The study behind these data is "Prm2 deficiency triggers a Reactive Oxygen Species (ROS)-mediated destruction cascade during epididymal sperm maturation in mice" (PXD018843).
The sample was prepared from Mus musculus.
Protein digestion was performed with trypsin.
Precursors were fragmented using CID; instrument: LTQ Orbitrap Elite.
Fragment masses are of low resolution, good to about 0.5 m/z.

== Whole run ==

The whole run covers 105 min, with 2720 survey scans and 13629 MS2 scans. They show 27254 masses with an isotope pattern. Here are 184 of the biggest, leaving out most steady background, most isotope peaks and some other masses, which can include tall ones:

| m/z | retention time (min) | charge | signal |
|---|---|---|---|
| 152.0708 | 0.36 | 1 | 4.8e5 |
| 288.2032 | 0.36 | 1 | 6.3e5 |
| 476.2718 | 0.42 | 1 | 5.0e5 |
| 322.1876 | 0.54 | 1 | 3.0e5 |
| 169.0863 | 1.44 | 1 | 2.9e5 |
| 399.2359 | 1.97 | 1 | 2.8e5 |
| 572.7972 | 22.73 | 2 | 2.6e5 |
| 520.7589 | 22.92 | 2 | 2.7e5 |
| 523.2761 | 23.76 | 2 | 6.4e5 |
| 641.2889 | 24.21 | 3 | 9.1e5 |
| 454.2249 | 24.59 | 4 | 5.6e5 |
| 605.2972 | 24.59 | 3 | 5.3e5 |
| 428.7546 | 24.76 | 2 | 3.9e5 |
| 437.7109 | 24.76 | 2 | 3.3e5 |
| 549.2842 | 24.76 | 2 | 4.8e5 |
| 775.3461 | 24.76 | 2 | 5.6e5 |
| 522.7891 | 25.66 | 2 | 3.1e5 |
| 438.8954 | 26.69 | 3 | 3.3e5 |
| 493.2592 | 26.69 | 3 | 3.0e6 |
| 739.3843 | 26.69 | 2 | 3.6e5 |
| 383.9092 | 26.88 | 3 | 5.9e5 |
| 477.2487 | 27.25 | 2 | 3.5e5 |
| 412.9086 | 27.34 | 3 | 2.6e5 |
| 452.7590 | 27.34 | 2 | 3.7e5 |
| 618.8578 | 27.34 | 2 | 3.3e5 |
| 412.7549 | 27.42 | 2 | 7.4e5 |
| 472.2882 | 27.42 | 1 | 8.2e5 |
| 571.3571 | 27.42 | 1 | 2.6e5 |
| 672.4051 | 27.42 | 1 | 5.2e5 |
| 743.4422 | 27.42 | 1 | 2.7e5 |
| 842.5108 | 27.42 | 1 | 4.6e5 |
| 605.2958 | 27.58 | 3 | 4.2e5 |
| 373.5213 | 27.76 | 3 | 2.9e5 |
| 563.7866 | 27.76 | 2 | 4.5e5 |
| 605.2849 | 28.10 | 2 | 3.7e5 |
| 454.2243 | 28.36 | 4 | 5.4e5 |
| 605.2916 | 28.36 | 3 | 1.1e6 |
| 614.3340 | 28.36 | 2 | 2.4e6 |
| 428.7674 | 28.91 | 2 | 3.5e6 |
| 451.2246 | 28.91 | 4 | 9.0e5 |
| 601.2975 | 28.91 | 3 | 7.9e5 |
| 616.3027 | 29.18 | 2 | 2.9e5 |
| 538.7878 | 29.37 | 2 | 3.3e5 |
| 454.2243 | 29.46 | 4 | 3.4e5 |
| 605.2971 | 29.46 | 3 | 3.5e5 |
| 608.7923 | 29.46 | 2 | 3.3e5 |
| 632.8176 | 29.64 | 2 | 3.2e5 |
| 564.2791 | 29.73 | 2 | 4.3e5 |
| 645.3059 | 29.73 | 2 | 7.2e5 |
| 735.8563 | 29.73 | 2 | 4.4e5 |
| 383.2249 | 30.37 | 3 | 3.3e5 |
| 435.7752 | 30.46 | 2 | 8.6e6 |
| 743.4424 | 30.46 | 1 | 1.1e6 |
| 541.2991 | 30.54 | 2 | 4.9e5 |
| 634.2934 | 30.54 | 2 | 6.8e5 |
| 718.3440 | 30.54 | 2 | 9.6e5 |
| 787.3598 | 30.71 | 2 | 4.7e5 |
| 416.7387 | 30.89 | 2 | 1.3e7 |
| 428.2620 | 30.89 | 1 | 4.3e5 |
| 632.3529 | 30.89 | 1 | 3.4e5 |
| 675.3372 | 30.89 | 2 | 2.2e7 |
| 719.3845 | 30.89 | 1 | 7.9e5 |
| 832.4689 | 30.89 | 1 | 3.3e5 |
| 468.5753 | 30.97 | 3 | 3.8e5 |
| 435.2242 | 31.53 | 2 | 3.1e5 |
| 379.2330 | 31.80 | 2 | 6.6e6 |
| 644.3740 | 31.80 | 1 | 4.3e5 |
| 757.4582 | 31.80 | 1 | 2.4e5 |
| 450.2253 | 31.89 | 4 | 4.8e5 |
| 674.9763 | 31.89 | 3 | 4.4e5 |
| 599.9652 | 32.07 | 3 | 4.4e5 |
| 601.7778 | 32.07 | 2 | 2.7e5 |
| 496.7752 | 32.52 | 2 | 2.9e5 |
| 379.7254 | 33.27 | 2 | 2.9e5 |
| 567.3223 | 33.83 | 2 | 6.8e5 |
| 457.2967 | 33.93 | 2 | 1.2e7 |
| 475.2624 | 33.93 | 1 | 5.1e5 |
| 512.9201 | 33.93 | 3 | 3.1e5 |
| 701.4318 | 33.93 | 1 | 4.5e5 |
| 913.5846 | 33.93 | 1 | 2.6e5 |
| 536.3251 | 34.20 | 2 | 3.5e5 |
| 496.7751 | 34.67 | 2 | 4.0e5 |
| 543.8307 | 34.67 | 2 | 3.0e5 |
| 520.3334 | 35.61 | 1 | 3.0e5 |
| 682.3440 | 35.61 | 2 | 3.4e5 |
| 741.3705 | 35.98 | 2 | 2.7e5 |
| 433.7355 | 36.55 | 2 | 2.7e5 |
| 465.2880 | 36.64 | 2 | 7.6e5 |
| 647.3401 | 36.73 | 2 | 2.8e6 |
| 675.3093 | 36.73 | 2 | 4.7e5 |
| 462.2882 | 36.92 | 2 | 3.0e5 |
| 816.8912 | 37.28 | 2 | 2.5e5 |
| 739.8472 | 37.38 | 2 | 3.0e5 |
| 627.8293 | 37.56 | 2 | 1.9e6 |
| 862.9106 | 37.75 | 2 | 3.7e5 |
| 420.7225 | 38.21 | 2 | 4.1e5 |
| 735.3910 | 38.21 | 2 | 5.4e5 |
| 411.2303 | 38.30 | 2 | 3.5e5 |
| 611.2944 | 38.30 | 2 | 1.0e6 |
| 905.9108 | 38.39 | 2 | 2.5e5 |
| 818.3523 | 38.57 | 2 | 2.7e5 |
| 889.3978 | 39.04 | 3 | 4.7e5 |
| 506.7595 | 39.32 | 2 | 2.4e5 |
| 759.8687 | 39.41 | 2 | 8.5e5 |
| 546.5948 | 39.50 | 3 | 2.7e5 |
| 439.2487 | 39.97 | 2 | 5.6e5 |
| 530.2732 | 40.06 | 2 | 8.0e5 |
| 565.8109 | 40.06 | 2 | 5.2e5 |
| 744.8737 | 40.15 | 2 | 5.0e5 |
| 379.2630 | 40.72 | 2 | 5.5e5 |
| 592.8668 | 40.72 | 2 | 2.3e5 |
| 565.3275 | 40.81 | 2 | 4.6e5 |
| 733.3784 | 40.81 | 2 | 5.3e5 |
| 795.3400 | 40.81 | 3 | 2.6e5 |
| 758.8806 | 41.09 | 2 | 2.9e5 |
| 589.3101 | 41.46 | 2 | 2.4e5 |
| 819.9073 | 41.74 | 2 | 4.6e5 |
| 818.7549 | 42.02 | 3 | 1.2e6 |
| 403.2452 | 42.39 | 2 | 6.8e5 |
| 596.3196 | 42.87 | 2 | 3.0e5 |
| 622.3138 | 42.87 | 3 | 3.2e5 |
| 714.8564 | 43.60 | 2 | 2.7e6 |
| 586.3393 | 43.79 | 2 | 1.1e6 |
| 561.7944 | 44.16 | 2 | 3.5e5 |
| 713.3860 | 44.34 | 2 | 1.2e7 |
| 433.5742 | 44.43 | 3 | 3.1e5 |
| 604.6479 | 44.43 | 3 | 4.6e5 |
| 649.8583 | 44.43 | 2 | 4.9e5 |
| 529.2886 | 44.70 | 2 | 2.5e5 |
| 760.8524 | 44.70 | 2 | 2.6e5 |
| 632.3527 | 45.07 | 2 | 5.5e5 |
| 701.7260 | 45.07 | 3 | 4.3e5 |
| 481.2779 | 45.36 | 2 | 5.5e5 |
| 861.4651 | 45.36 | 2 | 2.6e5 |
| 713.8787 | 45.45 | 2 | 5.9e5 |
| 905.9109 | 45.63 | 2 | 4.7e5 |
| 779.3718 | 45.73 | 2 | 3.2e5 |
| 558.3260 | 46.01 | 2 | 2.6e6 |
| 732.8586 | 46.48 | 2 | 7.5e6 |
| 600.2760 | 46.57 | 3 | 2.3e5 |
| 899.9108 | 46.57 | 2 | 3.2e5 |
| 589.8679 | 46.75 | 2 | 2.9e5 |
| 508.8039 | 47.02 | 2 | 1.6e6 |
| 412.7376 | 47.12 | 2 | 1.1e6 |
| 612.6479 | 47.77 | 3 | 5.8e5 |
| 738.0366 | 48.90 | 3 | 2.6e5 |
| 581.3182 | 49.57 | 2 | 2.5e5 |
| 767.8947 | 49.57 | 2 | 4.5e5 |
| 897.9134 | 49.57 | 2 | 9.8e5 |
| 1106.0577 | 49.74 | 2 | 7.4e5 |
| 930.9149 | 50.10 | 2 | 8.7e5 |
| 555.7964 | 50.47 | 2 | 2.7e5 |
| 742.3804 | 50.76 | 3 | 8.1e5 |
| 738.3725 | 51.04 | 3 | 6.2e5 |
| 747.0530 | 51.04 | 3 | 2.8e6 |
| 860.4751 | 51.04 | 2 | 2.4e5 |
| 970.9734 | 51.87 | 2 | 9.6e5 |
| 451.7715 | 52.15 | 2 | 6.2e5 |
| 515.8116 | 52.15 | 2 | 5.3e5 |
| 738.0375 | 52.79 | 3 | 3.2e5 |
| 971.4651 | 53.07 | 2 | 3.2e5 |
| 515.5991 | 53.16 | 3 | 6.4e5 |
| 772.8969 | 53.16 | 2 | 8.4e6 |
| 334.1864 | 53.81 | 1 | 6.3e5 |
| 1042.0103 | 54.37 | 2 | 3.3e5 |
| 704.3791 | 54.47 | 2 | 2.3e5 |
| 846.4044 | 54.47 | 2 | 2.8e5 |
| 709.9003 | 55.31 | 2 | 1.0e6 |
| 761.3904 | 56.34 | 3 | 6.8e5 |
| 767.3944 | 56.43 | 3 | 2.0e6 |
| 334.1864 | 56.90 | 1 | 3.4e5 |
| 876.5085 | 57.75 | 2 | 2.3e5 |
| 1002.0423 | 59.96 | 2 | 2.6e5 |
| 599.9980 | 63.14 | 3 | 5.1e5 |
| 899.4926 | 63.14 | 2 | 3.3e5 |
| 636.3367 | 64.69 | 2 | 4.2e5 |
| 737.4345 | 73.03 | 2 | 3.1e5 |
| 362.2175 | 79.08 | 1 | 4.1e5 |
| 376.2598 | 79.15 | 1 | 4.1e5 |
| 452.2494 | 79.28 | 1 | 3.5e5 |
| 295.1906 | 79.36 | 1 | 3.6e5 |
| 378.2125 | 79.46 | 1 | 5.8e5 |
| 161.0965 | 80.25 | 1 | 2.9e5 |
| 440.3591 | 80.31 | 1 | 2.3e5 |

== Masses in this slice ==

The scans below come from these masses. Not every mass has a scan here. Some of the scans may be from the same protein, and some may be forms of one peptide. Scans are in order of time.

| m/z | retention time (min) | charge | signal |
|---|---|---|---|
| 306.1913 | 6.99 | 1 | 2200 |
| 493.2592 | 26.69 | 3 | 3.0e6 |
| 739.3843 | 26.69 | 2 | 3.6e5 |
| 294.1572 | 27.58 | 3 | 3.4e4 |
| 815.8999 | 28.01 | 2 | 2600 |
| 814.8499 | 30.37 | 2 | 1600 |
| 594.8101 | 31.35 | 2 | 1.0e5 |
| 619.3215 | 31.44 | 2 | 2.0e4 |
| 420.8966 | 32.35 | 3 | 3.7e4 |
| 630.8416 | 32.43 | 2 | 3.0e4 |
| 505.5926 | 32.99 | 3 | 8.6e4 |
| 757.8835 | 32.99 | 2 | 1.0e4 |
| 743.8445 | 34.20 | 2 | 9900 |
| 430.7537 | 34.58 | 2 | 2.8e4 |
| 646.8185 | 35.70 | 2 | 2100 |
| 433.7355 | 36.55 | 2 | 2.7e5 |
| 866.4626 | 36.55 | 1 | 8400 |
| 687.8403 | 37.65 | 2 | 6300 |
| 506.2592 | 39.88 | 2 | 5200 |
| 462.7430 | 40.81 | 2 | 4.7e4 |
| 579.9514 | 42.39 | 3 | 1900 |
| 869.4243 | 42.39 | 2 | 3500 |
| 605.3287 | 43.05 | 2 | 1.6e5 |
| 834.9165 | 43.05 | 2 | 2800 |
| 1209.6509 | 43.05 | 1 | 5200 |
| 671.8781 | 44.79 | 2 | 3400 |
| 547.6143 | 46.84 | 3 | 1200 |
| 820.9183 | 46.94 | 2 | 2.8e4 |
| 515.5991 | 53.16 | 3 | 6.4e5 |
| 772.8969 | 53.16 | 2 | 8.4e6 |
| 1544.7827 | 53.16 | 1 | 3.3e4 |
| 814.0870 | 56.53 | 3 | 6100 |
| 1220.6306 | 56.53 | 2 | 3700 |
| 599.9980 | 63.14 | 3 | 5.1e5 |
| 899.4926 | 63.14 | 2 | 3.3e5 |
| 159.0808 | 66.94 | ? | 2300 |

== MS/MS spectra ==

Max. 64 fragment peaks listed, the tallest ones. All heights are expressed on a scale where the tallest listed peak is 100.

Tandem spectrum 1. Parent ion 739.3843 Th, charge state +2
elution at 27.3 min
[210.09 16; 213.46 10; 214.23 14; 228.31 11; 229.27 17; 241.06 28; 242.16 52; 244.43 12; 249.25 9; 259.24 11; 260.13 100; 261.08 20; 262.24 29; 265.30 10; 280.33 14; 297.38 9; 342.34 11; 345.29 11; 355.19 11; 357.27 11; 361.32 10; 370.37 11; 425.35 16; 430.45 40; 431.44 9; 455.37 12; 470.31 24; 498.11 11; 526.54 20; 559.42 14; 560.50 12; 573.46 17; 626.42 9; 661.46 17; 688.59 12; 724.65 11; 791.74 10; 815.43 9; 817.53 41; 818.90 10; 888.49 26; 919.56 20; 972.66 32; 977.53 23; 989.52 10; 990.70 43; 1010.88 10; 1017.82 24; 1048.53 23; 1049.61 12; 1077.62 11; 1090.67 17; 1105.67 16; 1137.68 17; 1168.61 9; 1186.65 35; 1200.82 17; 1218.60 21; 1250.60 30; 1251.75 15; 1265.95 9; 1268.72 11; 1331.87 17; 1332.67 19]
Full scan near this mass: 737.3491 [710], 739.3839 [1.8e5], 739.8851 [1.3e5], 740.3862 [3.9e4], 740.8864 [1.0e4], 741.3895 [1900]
Suggested sequence: KVNM(ox)TAEEEGLLK
ID confidence: high
Protein: L-lactate dehydrogenase C chain (Ldhc, P00342)
Fragment assignments:
228.31	b2+
242.16	y2-H2O+
260.13	y2+
342.34	b3+
430.45	y4+
431.44	y4+ M+1
559.42	y5+
573.46	b5-NH3+
661.46	b6+
688.59	y6+
817.53	y7+
888.49	y8+
919.56	b8+
972.66	y9-NH3+
989.52	y9+
1048.53	b9+
1049.61	b9+ M+1
1105.67	b10+
1218.60	b11+
1250.60	y11+
1251.75	y11+ M+1
1331.87	b12+
1332.67	y12-NH3+

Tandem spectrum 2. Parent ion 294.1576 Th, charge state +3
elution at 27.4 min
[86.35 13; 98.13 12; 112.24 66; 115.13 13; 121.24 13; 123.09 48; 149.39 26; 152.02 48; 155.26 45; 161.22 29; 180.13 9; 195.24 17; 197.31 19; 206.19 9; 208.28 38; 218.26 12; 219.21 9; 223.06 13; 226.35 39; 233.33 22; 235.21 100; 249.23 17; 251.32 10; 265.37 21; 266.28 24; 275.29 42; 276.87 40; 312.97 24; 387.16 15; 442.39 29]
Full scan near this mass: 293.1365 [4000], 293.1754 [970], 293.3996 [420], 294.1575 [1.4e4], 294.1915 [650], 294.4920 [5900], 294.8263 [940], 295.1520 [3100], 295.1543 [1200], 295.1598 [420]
Suggested sequence: no reliable match

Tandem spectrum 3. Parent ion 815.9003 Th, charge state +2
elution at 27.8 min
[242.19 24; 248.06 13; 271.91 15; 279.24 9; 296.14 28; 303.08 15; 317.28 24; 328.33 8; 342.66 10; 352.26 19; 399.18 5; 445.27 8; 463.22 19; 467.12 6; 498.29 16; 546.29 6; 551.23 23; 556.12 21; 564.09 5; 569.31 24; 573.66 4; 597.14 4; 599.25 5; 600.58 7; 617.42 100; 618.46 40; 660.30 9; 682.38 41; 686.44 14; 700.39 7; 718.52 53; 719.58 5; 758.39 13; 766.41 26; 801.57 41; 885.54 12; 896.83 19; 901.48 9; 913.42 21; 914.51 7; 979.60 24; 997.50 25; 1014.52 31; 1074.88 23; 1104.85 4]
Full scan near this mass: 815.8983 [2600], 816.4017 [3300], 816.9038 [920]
Suggested sequence: GEIQEENLTPGTNTK
ID confidence: fairly high
Protein: Serine-rich single-pass membrane protein 1 (Ssmem1, Q9D9Y8)
Fragment assignments:
248.06	y2+
445.27	y4-H2O+
463.22	y4+
599.25	y6-H2O+
617.42	y6+
618.46	y6+ M+1
686.44	b6+
700.39	y7-H2O+
718.52	y7+
719.58	y7+ M+1
913.42	b8+
914.51	b8+ M+1
997.50	b9-NH3+
1014.52	b9+

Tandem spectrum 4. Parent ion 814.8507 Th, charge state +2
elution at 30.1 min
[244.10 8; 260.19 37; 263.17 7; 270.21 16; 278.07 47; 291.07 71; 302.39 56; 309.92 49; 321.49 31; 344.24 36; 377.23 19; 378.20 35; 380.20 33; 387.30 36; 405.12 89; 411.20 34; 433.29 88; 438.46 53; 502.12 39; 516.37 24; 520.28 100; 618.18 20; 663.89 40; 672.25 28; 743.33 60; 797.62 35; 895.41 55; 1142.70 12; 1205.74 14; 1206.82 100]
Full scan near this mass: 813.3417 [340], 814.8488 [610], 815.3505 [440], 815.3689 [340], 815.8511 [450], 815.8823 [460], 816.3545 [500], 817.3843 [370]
Suggested sequence: GDSYPGPGTYNPEM(ox)K
ID confidence: fairly high
Protein: Ciliary microtubule-associated protein 3 (Cimap3, Q9D9W1)
Fragment assignments:
260.19	b3+
520.28	b5+ or y4+
797.62	y6+
1206.82	y11+

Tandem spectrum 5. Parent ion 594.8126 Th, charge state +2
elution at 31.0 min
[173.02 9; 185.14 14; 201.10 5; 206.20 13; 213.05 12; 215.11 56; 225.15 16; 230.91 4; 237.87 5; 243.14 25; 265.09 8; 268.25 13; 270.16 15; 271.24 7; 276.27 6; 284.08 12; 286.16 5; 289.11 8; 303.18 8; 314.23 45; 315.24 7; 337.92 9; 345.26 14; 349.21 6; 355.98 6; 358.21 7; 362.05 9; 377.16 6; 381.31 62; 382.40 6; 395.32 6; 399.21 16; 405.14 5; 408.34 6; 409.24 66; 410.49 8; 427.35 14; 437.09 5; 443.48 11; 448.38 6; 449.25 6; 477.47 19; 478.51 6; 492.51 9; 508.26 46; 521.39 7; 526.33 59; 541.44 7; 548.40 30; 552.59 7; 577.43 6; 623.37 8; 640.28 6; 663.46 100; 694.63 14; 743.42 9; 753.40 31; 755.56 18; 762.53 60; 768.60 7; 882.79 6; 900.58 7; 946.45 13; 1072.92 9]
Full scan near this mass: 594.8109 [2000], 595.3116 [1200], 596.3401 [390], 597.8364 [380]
Suggested sequence: ELALVDADTNK
ID confidence: high
Protein: L-lactate dehydrogenase C chain (Ldhc, P00342)
Fragment assignments:
215.11	a2+
225.15	b2-H2O+
243.14	b2+
286.16	a3+
314.23	b3+
345.26	y3-NH3+
362.05	y3+
399.21	a4+
409.24	b4-H2O+
427.35	b4+
477.47	y4+
478.51	y4+ M+1
508.26	b5-H2O+
526.33	b5+
548.40	y5+
623.37	b6-H2O+
663.46	y6+
762.53	y7+
900.58	a9+
946.45	y9+

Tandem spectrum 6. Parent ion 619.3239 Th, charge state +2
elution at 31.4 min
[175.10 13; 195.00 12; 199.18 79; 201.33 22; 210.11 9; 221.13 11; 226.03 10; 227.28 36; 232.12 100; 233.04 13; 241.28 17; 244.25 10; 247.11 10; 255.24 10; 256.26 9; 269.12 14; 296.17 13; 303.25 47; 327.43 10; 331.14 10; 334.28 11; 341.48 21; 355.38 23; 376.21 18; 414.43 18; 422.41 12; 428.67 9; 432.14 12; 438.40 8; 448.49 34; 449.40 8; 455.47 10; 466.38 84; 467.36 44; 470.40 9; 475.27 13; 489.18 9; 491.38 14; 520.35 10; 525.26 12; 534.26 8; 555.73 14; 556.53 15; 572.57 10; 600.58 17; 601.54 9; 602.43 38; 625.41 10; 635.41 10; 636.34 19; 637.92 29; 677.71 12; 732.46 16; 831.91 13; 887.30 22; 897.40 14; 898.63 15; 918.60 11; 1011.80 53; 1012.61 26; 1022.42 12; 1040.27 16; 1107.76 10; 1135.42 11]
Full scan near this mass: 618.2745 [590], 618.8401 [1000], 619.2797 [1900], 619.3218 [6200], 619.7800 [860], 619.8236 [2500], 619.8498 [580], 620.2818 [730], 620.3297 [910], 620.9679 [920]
Suggested sequence: ILNNM(ox)GLYAGR
ID confidence: high
Protein: 1700080O16Rik protein (Magea14, Q9D9G4)
Fragment assignments:
175.10	y1+
199.18	a2+
227.28	b2+
232.12	y2+
303.25	y3+
341.48	b3+
438.40	b4-NH3+
448.49	y4-H2O+
455.47	b4+
466.38	y4+
602.43	b5+
636.34	y6+
897.40	y8+
918.60	b8-NH3+
1011.80	y9+
1012.61	y9+ M+1

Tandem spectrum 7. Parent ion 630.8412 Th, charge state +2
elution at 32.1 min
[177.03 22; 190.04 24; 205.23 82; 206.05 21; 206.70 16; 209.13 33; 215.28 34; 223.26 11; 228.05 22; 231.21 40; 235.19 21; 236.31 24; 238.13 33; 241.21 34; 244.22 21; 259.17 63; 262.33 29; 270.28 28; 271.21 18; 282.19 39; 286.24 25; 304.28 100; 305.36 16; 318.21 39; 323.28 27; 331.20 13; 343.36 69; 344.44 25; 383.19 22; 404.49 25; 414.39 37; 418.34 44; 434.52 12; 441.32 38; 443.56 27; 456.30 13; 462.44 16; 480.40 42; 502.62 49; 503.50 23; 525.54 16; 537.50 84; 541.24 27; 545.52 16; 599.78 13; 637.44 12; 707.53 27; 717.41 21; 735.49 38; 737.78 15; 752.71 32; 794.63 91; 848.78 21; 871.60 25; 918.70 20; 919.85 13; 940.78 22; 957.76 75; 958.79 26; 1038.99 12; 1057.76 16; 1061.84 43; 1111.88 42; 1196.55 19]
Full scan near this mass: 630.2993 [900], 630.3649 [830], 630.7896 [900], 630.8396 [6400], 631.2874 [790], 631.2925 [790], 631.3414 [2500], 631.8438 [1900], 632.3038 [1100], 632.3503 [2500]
Suggested sequence: GFVYGTVGHPVK
ID confidence: high
Protein: Zona pellucida-binding protein 2 (Zpbp2, Q6X786)
Fragment assignments:
205.23	b2+
286.24	b3-H2O+
304.28	b3+
343.36	y3+
462.44	y4-H2O+
480.40	y4+
537.50	y5+
794.63	y8+
918.70	b9+
919.85	b9+ M+1
957.76	y9+
958.79	y9+ M+1

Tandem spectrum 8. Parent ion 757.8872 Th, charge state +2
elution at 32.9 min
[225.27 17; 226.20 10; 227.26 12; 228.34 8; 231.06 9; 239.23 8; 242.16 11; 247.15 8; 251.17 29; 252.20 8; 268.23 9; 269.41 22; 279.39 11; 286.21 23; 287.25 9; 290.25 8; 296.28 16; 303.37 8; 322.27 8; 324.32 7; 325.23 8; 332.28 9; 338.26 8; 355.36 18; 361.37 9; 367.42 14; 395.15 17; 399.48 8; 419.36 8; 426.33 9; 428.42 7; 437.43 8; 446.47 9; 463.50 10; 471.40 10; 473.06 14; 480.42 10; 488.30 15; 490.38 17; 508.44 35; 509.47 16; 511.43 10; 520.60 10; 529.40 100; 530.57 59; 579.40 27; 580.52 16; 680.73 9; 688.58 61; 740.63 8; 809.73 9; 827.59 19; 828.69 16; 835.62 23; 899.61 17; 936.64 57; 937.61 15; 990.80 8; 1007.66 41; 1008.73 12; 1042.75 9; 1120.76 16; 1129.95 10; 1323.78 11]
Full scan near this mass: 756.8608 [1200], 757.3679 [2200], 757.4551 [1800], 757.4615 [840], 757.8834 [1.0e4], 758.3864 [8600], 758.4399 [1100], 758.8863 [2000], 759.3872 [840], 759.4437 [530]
Suggested sequence: VASHLATFPTEADR
ID confidence: high
Protein: Cilia- and flagella-associated protein 77 (Cfap77, A0A087WRI3)
Fragment assignments:
290.25	y2+
361.37	y3+
367.42	a4+
480.42	a5+
490.38	y4+
508.44	b5+
509.47	b5+ M+1
579.40	b6+
688.58	y6+
827.59	b8+
835.62	y7+
936.64	y8+
937.61	y8+ M+1
990.80	y9-NH3+
1007.66	y9+
1008.73	y9+ M+1
1120.76	y10+

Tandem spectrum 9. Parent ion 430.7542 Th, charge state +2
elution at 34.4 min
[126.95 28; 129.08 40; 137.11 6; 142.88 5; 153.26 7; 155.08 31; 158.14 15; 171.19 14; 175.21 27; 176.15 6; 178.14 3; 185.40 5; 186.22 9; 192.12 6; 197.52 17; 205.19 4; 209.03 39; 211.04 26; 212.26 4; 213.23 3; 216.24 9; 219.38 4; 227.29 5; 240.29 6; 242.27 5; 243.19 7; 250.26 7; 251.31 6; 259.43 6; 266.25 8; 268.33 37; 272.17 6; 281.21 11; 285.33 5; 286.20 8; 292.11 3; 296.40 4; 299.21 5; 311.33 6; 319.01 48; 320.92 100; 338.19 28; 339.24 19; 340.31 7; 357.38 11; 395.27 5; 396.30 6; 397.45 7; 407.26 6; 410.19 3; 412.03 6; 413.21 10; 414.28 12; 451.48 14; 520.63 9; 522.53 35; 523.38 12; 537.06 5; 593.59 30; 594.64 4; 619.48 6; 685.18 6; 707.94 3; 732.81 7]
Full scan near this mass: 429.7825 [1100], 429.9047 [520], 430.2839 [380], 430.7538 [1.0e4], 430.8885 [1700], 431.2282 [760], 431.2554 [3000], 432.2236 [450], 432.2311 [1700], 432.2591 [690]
Suggested sequence: GPIAALYR
ID confidence: high
Protein: Ciliary microtubule associated protein 1B (Cimap1b, Q5M8M2)
Fragment assignments:
137.11	b2-H2O+
155.08	b2+
158.14	y1-NH3+
175.21	y1+
240.29	a3+
250.26	b3-H2O+
268.33	b3+
338.19	y2+
410.19	b5+
451.48	y3+
522.53	y4+
593.59	y5+
594.64	y5+ M+1

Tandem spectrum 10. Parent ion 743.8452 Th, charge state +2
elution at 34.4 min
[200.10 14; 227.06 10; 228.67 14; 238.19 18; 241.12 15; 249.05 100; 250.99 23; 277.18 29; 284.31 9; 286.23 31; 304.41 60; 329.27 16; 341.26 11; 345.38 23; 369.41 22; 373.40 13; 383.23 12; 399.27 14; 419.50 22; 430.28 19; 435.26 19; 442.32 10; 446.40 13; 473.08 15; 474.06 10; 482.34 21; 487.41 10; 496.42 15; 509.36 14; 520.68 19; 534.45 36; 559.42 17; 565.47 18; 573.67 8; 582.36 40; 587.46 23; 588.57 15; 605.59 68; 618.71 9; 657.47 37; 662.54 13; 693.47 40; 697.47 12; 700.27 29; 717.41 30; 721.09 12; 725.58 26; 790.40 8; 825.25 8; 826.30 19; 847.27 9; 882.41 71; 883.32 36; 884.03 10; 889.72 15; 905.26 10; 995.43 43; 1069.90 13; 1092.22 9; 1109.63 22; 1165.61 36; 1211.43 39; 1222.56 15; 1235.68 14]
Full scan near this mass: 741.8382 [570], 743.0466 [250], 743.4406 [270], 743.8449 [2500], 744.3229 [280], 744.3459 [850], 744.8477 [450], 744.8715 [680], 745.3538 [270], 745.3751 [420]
Suggested sequence: IYTNIGQDYDER
ID confidence: high
Protein: Prohibitin (1700071K01Rik, Q3V2K0)
Fragment assignments:
249.05	a2+
277.18	b2+
304.41	y2+
419.50	y3+
582.36	y4+
587.46	b5-H2O+
605.59	b5+
662.54	b6+
697.47	y5+
790.40	b7+
825.25	y6+
882.41	y7+
883.32	y7+ M+1
995.43	y8+
1109.63	y9+
1165.61	b10-H2O+

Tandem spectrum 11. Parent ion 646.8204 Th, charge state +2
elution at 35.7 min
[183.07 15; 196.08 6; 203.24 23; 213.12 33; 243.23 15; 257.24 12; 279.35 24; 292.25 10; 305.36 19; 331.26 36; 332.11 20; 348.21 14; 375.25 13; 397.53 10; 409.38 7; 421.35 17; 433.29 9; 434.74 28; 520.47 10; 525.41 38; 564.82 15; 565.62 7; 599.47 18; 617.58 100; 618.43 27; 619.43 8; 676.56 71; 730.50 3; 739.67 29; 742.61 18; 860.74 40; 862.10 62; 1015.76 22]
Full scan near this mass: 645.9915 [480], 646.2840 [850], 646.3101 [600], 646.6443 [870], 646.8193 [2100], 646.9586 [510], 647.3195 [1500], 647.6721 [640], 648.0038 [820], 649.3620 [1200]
Suggested sequence: YRDQIPSPGLM(ox)
ID confidence: high
Protein: Sodium/potassium-transporting ATPase subunit beta-3 (Atp1b3, P97370)
Fragment assignments:
279.35	y2+
292.25	a2+
433.29	y4+
520.47	y5+
599.47	y6-H2O+
617.58	y6+
618.43	y6+ M+1
676.56	b5+
730.50	y7+
860.74	b7+

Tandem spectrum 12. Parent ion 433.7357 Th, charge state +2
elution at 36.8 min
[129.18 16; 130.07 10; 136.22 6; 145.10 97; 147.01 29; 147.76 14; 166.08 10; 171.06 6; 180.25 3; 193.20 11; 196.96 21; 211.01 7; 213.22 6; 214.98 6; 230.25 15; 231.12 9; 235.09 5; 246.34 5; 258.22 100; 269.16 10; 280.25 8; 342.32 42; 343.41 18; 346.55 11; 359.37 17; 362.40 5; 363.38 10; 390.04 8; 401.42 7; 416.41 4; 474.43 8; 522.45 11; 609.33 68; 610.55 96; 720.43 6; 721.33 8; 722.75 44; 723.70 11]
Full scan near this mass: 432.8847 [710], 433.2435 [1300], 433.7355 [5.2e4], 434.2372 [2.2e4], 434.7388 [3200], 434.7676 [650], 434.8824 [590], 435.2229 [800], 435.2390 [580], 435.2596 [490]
Suggested sequence: SGITDFVK
ID confidence: high
Protein: L-lactate dehydrogenase C chain (Ldhc, P00342)
Fragment assignments:
129.18	y1-H2O+
145.10	b2+
147.01	y1+
230.25	a3+
246.34	y2+
258.22	b3+
359.37	b4+
474.43	b5+
609.33	y5+
720.43	b7+
722.75	y6+
723.70	y6+ M+1

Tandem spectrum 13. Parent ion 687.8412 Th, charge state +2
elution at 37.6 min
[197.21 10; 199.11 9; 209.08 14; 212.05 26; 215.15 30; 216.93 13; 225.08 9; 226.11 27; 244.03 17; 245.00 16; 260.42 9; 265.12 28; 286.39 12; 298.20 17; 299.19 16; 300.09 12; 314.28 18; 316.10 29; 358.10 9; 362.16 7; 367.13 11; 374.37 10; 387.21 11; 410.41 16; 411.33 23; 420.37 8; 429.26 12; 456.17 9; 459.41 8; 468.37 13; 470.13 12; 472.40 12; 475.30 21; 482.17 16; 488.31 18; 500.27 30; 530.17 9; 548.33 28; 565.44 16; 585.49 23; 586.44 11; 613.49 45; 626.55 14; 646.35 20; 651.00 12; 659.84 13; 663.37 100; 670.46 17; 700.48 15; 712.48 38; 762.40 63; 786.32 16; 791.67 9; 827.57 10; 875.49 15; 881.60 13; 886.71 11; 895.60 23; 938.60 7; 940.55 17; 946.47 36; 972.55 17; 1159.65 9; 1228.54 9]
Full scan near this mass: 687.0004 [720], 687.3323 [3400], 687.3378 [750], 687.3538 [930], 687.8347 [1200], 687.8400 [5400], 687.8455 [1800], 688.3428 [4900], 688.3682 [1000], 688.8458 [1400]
Against scan 5, this peptide measures about 186.06 Da heavier. Shared peaks include scan 5's y3+, y5+, y6+, y7+ and y9+. Moved by the same mass: scan 5's b2+ to 429.26 (b4+ here), b3+ to 500.27 (b5+ here), b4+ to 613.49 (b6+ here), b5+ to 712.48 (b7+ here).
Suggested sequence: ADELALVDADTNK
ID confidence: high
Protein: L-lactate dehydrogenase C chain (Ldhc, P00342)
Fragment assignments:
298.20	b3-H2O+
316.10	b3+
362.16	y3+
429.26	b4+
459.41	y4-H2O+
500.27	b5+
548.33	y5+
613.49	b6+
646.35	y6-NH3+
663.37	y6+
712.48	b7+
762.40	y7+
827.57	b8+
875.49	y8+
946.47	y9+
1228.54	b12+

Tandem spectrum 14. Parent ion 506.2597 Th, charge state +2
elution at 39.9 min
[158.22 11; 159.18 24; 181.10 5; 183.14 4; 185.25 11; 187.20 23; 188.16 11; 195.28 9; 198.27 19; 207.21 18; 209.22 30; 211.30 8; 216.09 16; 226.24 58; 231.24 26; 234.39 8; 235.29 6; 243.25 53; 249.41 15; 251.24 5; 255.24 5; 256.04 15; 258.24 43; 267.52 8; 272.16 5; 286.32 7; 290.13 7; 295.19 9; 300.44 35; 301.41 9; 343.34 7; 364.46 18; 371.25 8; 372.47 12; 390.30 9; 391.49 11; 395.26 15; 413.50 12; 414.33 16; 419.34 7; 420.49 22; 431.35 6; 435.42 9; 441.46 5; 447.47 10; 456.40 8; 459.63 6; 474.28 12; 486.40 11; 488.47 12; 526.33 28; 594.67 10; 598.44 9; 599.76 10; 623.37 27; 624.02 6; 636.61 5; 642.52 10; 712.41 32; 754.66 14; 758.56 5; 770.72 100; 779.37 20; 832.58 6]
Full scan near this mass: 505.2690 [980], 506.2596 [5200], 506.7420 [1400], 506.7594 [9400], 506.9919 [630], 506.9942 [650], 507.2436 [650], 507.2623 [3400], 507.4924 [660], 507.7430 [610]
Suggested sequence: GEALDLLHGS
ID confidence: high
Protein: L-lactate dehydrogenase C chain (Ldhc, P00342)
Fragment assignments:
159.18	a2+
187.20	b2+
258.24	b3+
300.44	y3+
343.34	a4+
371.25	b4+
395.26	y4-H2O+
413.50	y4+ or y8++
486.40	b5+
526.33	y5+
712.41	b7+
754.66	y7+

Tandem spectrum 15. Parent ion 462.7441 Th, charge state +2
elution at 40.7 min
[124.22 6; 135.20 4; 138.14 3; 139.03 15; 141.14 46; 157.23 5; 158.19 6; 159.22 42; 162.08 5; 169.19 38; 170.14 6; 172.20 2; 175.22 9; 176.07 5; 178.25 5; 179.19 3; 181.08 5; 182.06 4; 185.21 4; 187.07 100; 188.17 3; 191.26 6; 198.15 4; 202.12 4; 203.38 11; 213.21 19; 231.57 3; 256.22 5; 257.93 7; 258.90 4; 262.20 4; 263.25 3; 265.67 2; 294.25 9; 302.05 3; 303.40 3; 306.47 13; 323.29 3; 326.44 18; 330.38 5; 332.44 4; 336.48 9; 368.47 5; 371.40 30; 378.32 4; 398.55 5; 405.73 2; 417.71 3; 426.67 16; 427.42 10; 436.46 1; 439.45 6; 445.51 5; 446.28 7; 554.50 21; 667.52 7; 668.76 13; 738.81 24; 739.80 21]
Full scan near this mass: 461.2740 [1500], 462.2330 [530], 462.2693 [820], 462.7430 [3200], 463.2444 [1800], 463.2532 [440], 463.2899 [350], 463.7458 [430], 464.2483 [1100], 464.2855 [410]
Compared with scan 14, the neutral mass is about 87.03 Da lighter. Shared peaks include scan 14's b2+ and b4+. Shifted by that mass: that scan's y3+ to 213.21 (y2+ here), y5+ to 439.45 (y4+ here), y7+ to 667.52 (y6+ here).
Suggested sequence: GEALDLLHG
ID confidence: high
Protein: L-lactate dehydrogenase C chain (Ldhc, P00342)
Fragment assignments:
159.22	a2+
169.19	b2-H2O+
187.07	b2+
213.21	y2+
326.44	y3+
371.40	b4+
439.45	y4+
554.50	y5+
667.52	y6+
738.81	y7+

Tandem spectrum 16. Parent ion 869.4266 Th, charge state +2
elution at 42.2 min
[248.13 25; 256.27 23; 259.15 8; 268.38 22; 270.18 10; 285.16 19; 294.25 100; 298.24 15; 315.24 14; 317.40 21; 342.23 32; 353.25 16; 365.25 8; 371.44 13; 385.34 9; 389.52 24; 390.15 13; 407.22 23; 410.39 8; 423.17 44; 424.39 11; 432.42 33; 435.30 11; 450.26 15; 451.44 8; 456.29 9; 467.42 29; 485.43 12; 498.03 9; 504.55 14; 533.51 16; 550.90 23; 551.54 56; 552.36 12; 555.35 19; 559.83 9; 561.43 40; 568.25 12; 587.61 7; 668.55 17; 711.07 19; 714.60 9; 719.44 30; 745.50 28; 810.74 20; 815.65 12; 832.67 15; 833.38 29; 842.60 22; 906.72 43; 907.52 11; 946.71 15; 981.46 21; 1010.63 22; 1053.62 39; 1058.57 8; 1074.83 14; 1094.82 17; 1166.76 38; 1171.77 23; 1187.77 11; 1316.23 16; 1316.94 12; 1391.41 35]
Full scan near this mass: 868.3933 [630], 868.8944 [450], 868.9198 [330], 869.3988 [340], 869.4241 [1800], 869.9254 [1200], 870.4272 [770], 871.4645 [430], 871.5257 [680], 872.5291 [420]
Suggested sequence: TEVEILM(ox)NQIQEM(ox)K
ID confidence: high
Protein: C-type lectin domain family 2, member m (Clec2m, Q8C634)
Fragment assignments:
294.25	y2+
423.17	y3+
551.54	y4+
552.36	y4+ M+1
832.67	b7+
906.72	y7+
907.52	y7+ M+1
946.71	b8+
1053.62	y8+
1074.83	b9+
1166.76	y9+
1187.77	b10+

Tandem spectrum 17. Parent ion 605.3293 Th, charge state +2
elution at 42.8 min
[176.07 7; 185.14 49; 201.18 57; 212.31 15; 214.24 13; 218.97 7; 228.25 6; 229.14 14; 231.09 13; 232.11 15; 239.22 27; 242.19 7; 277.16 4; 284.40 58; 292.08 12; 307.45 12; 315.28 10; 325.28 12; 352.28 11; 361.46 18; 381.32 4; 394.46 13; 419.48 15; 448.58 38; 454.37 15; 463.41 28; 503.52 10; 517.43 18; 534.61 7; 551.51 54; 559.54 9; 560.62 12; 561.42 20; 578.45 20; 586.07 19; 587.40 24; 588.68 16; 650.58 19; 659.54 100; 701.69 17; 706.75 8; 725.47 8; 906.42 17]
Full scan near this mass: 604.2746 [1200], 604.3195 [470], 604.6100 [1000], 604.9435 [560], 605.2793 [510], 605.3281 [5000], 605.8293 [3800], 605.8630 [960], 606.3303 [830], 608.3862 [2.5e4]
Suggested sequence: AIVPGIVQNSPD
ID confidence: fairly high
Protein: L-lactate dehydrogenase C chain (Ldhc, P00342)
Fragment assignments:
185.14	b2+
231.09	y2+
284.40	b3+
381.32	b4+
551.51	b6+
650.58	b7+
659.54	y6+

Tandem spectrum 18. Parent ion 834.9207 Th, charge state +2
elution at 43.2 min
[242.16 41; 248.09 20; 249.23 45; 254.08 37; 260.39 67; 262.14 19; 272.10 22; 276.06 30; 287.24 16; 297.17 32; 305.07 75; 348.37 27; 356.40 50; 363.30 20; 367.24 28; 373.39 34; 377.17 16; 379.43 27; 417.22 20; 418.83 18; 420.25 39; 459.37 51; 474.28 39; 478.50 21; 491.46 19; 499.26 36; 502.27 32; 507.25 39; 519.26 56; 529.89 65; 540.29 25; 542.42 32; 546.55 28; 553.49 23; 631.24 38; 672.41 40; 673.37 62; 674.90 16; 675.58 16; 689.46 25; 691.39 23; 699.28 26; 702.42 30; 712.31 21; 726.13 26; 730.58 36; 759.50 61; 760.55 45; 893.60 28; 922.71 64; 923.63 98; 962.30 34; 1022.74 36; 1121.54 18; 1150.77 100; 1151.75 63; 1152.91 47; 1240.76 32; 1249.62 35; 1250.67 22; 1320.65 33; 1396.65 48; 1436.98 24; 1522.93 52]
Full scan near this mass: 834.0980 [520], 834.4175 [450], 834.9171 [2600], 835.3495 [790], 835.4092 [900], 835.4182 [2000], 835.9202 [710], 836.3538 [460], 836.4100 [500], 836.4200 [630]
Suggested sequence: SM(ox)NAVEVYSGANGILK
ID confidence: high
Protein: 3-hydroxyisobutyrate dehydrogenase, mitochondrial (Hibadh, Q99L13)
Fragment assignments:
260.39	y2+
373.39	y3+
420.25	b4+
491.46	a5+
502.27	b5-NH3+
519.26	b5+
672.41	y7+
759.50	y8+
893.60	b8-NH3+
922.71	y9+
1150.77	y11+
1151.75	y11+ M+1
1249.62	y12+
1250.67	y12+ M+1
1320.65	y13+
1522.93	b15+

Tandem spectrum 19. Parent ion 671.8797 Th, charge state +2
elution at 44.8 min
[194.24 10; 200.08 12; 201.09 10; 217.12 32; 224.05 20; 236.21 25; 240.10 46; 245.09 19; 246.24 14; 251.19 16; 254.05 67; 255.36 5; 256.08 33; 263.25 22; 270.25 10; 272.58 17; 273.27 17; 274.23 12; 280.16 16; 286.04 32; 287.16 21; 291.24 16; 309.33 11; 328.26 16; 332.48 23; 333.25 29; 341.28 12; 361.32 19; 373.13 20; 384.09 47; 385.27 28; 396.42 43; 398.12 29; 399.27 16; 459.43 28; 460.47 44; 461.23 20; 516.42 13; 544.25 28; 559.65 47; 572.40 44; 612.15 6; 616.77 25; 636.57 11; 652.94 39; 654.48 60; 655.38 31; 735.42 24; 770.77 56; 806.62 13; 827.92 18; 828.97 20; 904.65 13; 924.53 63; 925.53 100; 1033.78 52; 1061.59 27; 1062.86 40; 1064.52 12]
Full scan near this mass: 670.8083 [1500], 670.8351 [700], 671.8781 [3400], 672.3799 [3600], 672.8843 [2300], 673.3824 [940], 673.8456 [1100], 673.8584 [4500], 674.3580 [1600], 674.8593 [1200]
Suggested sequence: FPSSPGVVIQGVR
ID confidence: fairly high
Protein: Protein STPG3 (Stpg3, A2RSX4)
Fragment assignments:
217.12	a2+
245.09	b2+
332.48	b3+
459.43	y4+
516.42	b5+
572.40	y5+
654.48	b7-H2O+ or y6-NH3+
770.77	y7+
924.53	y9+

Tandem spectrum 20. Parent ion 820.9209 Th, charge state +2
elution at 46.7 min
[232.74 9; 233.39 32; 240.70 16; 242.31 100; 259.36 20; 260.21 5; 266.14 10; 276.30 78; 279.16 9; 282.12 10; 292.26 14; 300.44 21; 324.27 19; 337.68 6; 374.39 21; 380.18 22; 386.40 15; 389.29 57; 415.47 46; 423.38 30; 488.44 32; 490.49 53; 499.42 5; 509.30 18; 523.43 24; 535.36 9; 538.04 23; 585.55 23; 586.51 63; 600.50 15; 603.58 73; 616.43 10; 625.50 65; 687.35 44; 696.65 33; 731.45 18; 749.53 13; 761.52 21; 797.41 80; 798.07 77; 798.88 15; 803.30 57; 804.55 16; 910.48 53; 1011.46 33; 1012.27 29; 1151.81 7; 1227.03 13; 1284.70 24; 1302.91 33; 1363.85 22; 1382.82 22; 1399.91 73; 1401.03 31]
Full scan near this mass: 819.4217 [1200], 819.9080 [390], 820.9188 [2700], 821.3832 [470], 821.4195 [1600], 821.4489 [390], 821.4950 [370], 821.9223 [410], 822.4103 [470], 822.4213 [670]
Suggested sequence: LQPYQTITASDFTR
ID confidence: high
Protein: Luteinizing hormone beta (Lhb, A0A571BEL8)
Fragment assignments:
242.31	b2+
259.36	y2-NH3+
276.30	y2+
423.38	y3+
625.50	y5+
696.65	y6+
731.45	b6+
797.41	y7+
910.48	y8+
1011.46	y9+
1284.70	y11-H2O+
1302.91	y11+
1382.82	y12-NH3+
1399.91	y12+
1401.03	y12+ M+1

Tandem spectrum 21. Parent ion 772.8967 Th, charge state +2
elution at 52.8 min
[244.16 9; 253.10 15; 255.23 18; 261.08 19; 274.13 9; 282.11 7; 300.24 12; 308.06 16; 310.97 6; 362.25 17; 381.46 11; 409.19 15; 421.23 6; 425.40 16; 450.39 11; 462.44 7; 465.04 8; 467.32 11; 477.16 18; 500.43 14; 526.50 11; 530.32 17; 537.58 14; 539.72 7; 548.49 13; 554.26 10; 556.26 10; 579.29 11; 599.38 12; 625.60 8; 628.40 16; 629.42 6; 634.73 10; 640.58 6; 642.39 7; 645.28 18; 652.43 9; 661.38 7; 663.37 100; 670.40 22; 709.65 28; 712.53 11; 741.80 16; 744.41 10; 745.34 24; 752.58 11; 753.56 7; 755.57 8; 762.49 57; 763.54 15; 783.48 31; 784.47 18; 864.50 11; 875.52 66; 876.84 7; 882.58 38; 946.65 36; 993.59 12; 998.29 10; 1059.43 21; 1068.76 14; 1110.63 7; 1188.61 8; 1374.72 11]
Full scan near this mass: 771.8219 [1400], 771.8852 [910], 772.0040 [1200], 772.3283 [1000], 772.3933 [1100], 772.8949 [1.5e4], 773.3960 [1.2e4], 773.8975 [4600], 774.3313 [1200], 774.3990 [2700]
Compared with scan 13, this peptide measures about 170.11 Da heavier. The peaks in common include that scan's y3+, y6+, y7+, y8+ and y9+. Shifted by that mass: scan 13's b4+ to 599.38 (b6+ here), b5+ to 670.40 (b7+ here), b6+ to 783.48 (b8+ here), b7+ to 882.58 (b9+ here).
Suggested sequence: GLADELALVDADTNK
ID confidence: high
Protein: L-lactate dehydrogenase C chain (Ldhc, P00342)
Fragment assignments:
244.16	y2-NH3+
261.08	y2+
362.25	y3+
465.04	y9-H2O++
477.16	y4+
530.32	y5-H2O+ or y10++
599.38	b6+
642.39	a7+
645.28	y6-H2O+
652.43	b7-H2O+ or y12++
663.37	y6+
670.40	b7+
744.41	y7-H2O+ or y14++
762.49	y7+
763.54	y7+ M+1
783.48	b8+
784.47	b8+ M+1
864.50	b9-H2O+
875.52	y8+
882.58	b9+
946.65	y9+
1068.76	b11+
1188.61	y11+
1374.72	y13+

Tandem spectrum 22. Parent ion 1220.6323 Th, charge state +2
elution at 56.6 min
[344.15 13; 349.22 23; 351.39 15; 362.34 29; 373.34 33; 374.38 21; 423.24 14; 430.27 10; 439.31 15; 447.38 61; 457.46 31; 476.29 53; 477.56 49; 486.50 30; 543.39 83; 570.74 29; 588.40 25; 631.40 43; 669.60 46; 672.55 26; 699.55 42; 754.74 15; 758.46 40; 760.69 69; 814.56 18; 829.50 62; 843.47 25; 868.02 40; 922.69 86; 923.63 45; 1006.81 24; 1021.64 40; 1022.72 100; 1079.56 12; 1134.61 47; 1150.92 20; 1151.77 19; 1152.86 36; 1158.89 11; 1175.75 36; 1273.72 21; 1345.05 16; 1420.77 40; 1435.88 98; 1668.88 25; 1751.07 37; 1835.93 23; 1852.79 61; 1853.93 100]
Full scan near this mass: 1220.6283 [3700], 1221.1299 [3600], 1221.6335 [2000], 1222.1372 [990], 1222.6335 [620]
Compared with scan 18, the neutral mass is about 771.42 Da heavier. The peaks in common include scan 18's y3+, y7+, y9+ and y11+.
Suggested sequence: IITM(ox)LPSSM(ox)NAVEVYSGANGILK
ID confidence: fairly high
Protein: 3-hydroxyisobutyrate dehydrogenase, mitochondrial (Hibadh, Q99L13)
Fragment assignments:
373.34	y3+
430.27	y4+
447.38	a4+
588.40	b5+
672.55	y7+
922.69	y9+
923.63	y9+ M+1
1006.81	b9+
1021.64	y10+
1150.92	y11+
1273.72	b12-NH3+
1668.88	y16+
1835.93	y18-NH3+
1852.79	y18+

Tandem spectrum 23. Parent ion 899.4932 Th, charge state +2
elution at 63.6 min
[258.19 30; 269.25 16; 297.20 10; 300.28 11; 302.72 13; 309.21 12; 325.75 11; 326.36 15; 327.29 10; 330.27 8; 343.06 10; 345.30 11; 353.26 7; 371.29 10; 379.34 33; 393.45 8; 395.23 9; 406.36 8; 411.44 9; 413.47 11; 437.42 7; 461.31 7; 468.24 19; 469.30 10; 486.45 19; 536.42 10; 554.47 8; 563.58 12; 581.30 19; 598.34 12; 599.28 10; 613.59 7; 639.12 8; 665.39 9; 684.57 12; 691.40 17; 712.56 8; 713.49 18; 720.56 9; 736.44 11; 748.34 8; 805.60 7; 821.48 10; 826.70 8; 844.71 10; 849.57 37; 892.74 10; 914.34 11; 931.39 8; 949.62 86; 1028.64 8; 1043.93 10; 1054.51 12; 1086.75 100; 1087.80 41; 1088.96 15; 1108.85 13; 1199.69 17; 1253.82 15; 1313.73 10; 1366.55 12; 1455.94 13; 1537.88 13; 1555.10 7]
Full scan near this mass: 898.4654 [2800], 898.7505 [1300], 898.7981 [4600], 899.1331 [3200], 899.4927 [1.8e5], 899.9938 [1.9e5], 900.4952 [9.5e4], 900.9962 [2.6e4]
Compared with scan 14, the neutral mass is about 786.47 Da heavier. Shared peaks include scan 14's b3+, b4+, b5+ and b7+. Moved by the same mass: that scan's y3+ to 1086.75 (y10+ here).
Suggested sequence: GEALDLLHGSLFLSTPK
ID confidence: high
Protein: L-lactate dehydrogenase C chain (Ldhc, P00342)
Fragment assignments:
258.19	b3+
345.30	y3+
353.26	b4-H2O+
371.29	b4+
468.24	b5-H2O+
486.45	b5+
581.30	b6-H2O+
684.57	a7+
712.56	b7+
805.60	y7+
826.70	b16++
849.57	b8+
892.74	y8+
949.62	y9+
1086.75	y10+
1087.80	y10+ M+1
1199.69	y11+
1253.82	b12+
1555.10	b15+

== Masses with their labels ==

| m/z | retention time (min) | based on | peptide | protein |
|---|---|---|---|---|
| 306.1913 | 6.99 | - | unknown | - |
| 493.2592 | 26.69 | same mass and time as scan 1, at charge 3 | KVNM(ox)TAEEEGLLK | Ldhc |
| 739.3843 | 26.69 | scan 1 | KVNM(ox)TAEEEGLLK | Ldhc |
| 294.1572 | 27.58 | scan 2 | unknown | - |
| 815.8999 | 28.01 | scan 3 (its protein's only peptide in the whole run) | GEIQEENLTPGTNTK | Ssmem1 (rests on one peptide) |
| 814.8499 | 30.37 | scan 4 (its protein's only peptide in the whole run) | GDSYPGPGTYNPEM(ox)K | Cimap3 (rests on one peptide) |
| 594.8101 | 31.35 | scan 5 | ELALVDADTNK | Ldhc |
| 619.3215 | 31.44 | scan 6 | ILNNM(ox)GLYAGR | Magea14 |
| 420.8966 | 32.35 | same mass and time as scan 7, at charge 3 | GFVYGTVGHPVK | Zpbp2 |
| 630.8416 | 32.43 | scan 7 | GFVYGTVGHPVK | Zpbp2 |
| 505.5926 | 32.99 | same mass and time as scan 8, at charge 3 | VASHLATFPTEADR | Cfap77 |
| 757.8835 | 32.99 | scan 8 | VASHLATFPTEADR | Cfap77 |
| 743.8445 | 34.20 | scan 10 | IYTNIGQDYDER | Prohibitin (Q3V2K0) |
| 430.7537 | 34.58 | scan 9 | GPIAALYR | Cimap1b |
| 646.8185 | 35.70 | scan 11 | YRDQIPSPGLM(ox) | Atp1b3 |
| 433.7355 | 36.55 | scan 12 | SGITDFVK | Ldhc |
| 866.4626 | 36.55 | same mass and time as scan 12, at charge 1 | SGITDFVK | Ldhc |
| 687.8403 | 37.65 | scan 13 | ADELALVDADTNK | Ldhc |
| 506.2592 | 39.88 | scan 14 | GEALDLLHGS | Ldhc |
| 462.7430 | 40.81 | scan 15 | GEALDLLHG | Ldhc |
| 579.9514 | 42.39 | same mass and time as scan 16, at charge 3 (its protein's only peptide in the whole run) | TEVEILM(ox)NQIQEM(ox)K | Clec2m (rests on one peptide) |
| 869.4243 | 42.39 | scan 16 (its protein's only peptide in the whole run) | TEVEILM(ox)NQIQEM(ox)K | Clec2m (rests on one peptide) |
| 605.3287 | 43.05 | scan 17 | AIVPGIVQNSPD | Ldhc |
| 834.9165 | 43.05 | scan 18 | SM(ox)NAVEVYSGANGILK | Hibadh |
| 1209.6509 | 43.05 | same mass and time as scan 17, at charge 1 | AIVPGIVQNSPD | Ldhc |
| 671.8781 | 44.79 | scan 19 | FPSSPGVVIQGVR | Stpg3 |
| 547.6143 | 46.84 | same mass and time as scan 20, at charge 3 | LQPYQTITASDFTR | Lhb |
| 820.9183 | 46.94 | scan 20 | LQPYQTITASDFTR | Lhb |
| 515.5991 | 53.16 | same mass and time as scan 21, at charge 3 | GLADELALVDADTNK | Ldhc |
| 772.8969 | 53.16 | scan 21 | GLADELALVDADTNK | Ldhc |
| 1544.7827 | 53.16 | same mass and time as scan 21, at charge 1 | GLADELALVDADTNK | Ldhc |
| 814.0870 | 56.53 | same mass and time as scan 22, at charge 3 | IITM(ox)LPSSM(ox)NAVEVYSGANGILK | Hibadh |
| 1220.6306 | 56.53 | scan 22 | IITM(ox)LPSSM(ox)NAVEVYSGANGILK | Hibadh |
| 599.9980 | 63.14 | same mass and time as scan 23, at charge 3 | GEALDLLHGSLFLSTPK | Ldhc |
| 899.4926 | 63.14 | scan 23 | GEALDLLHGSLFLSTPK | Ldhc |
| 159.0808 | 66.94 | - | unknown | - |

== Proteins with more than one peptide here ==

- Scans 1, 5, 12, 13, 14, 15, 17, 21 and 23: 9 peptides of L-lactate dehydrogenase C chain (Ldhc, P00342). These scans cover residues 43-57, 60-76, 119-130 and 298-317 of its 332 residues.
- Scans 18 and 22: 2 peptides of 3-hydroxyisobutyrate dehydrogenase, mitochondrial (Hibadh, Q99L13). These scans cover residues 98-120 of its 335 residues.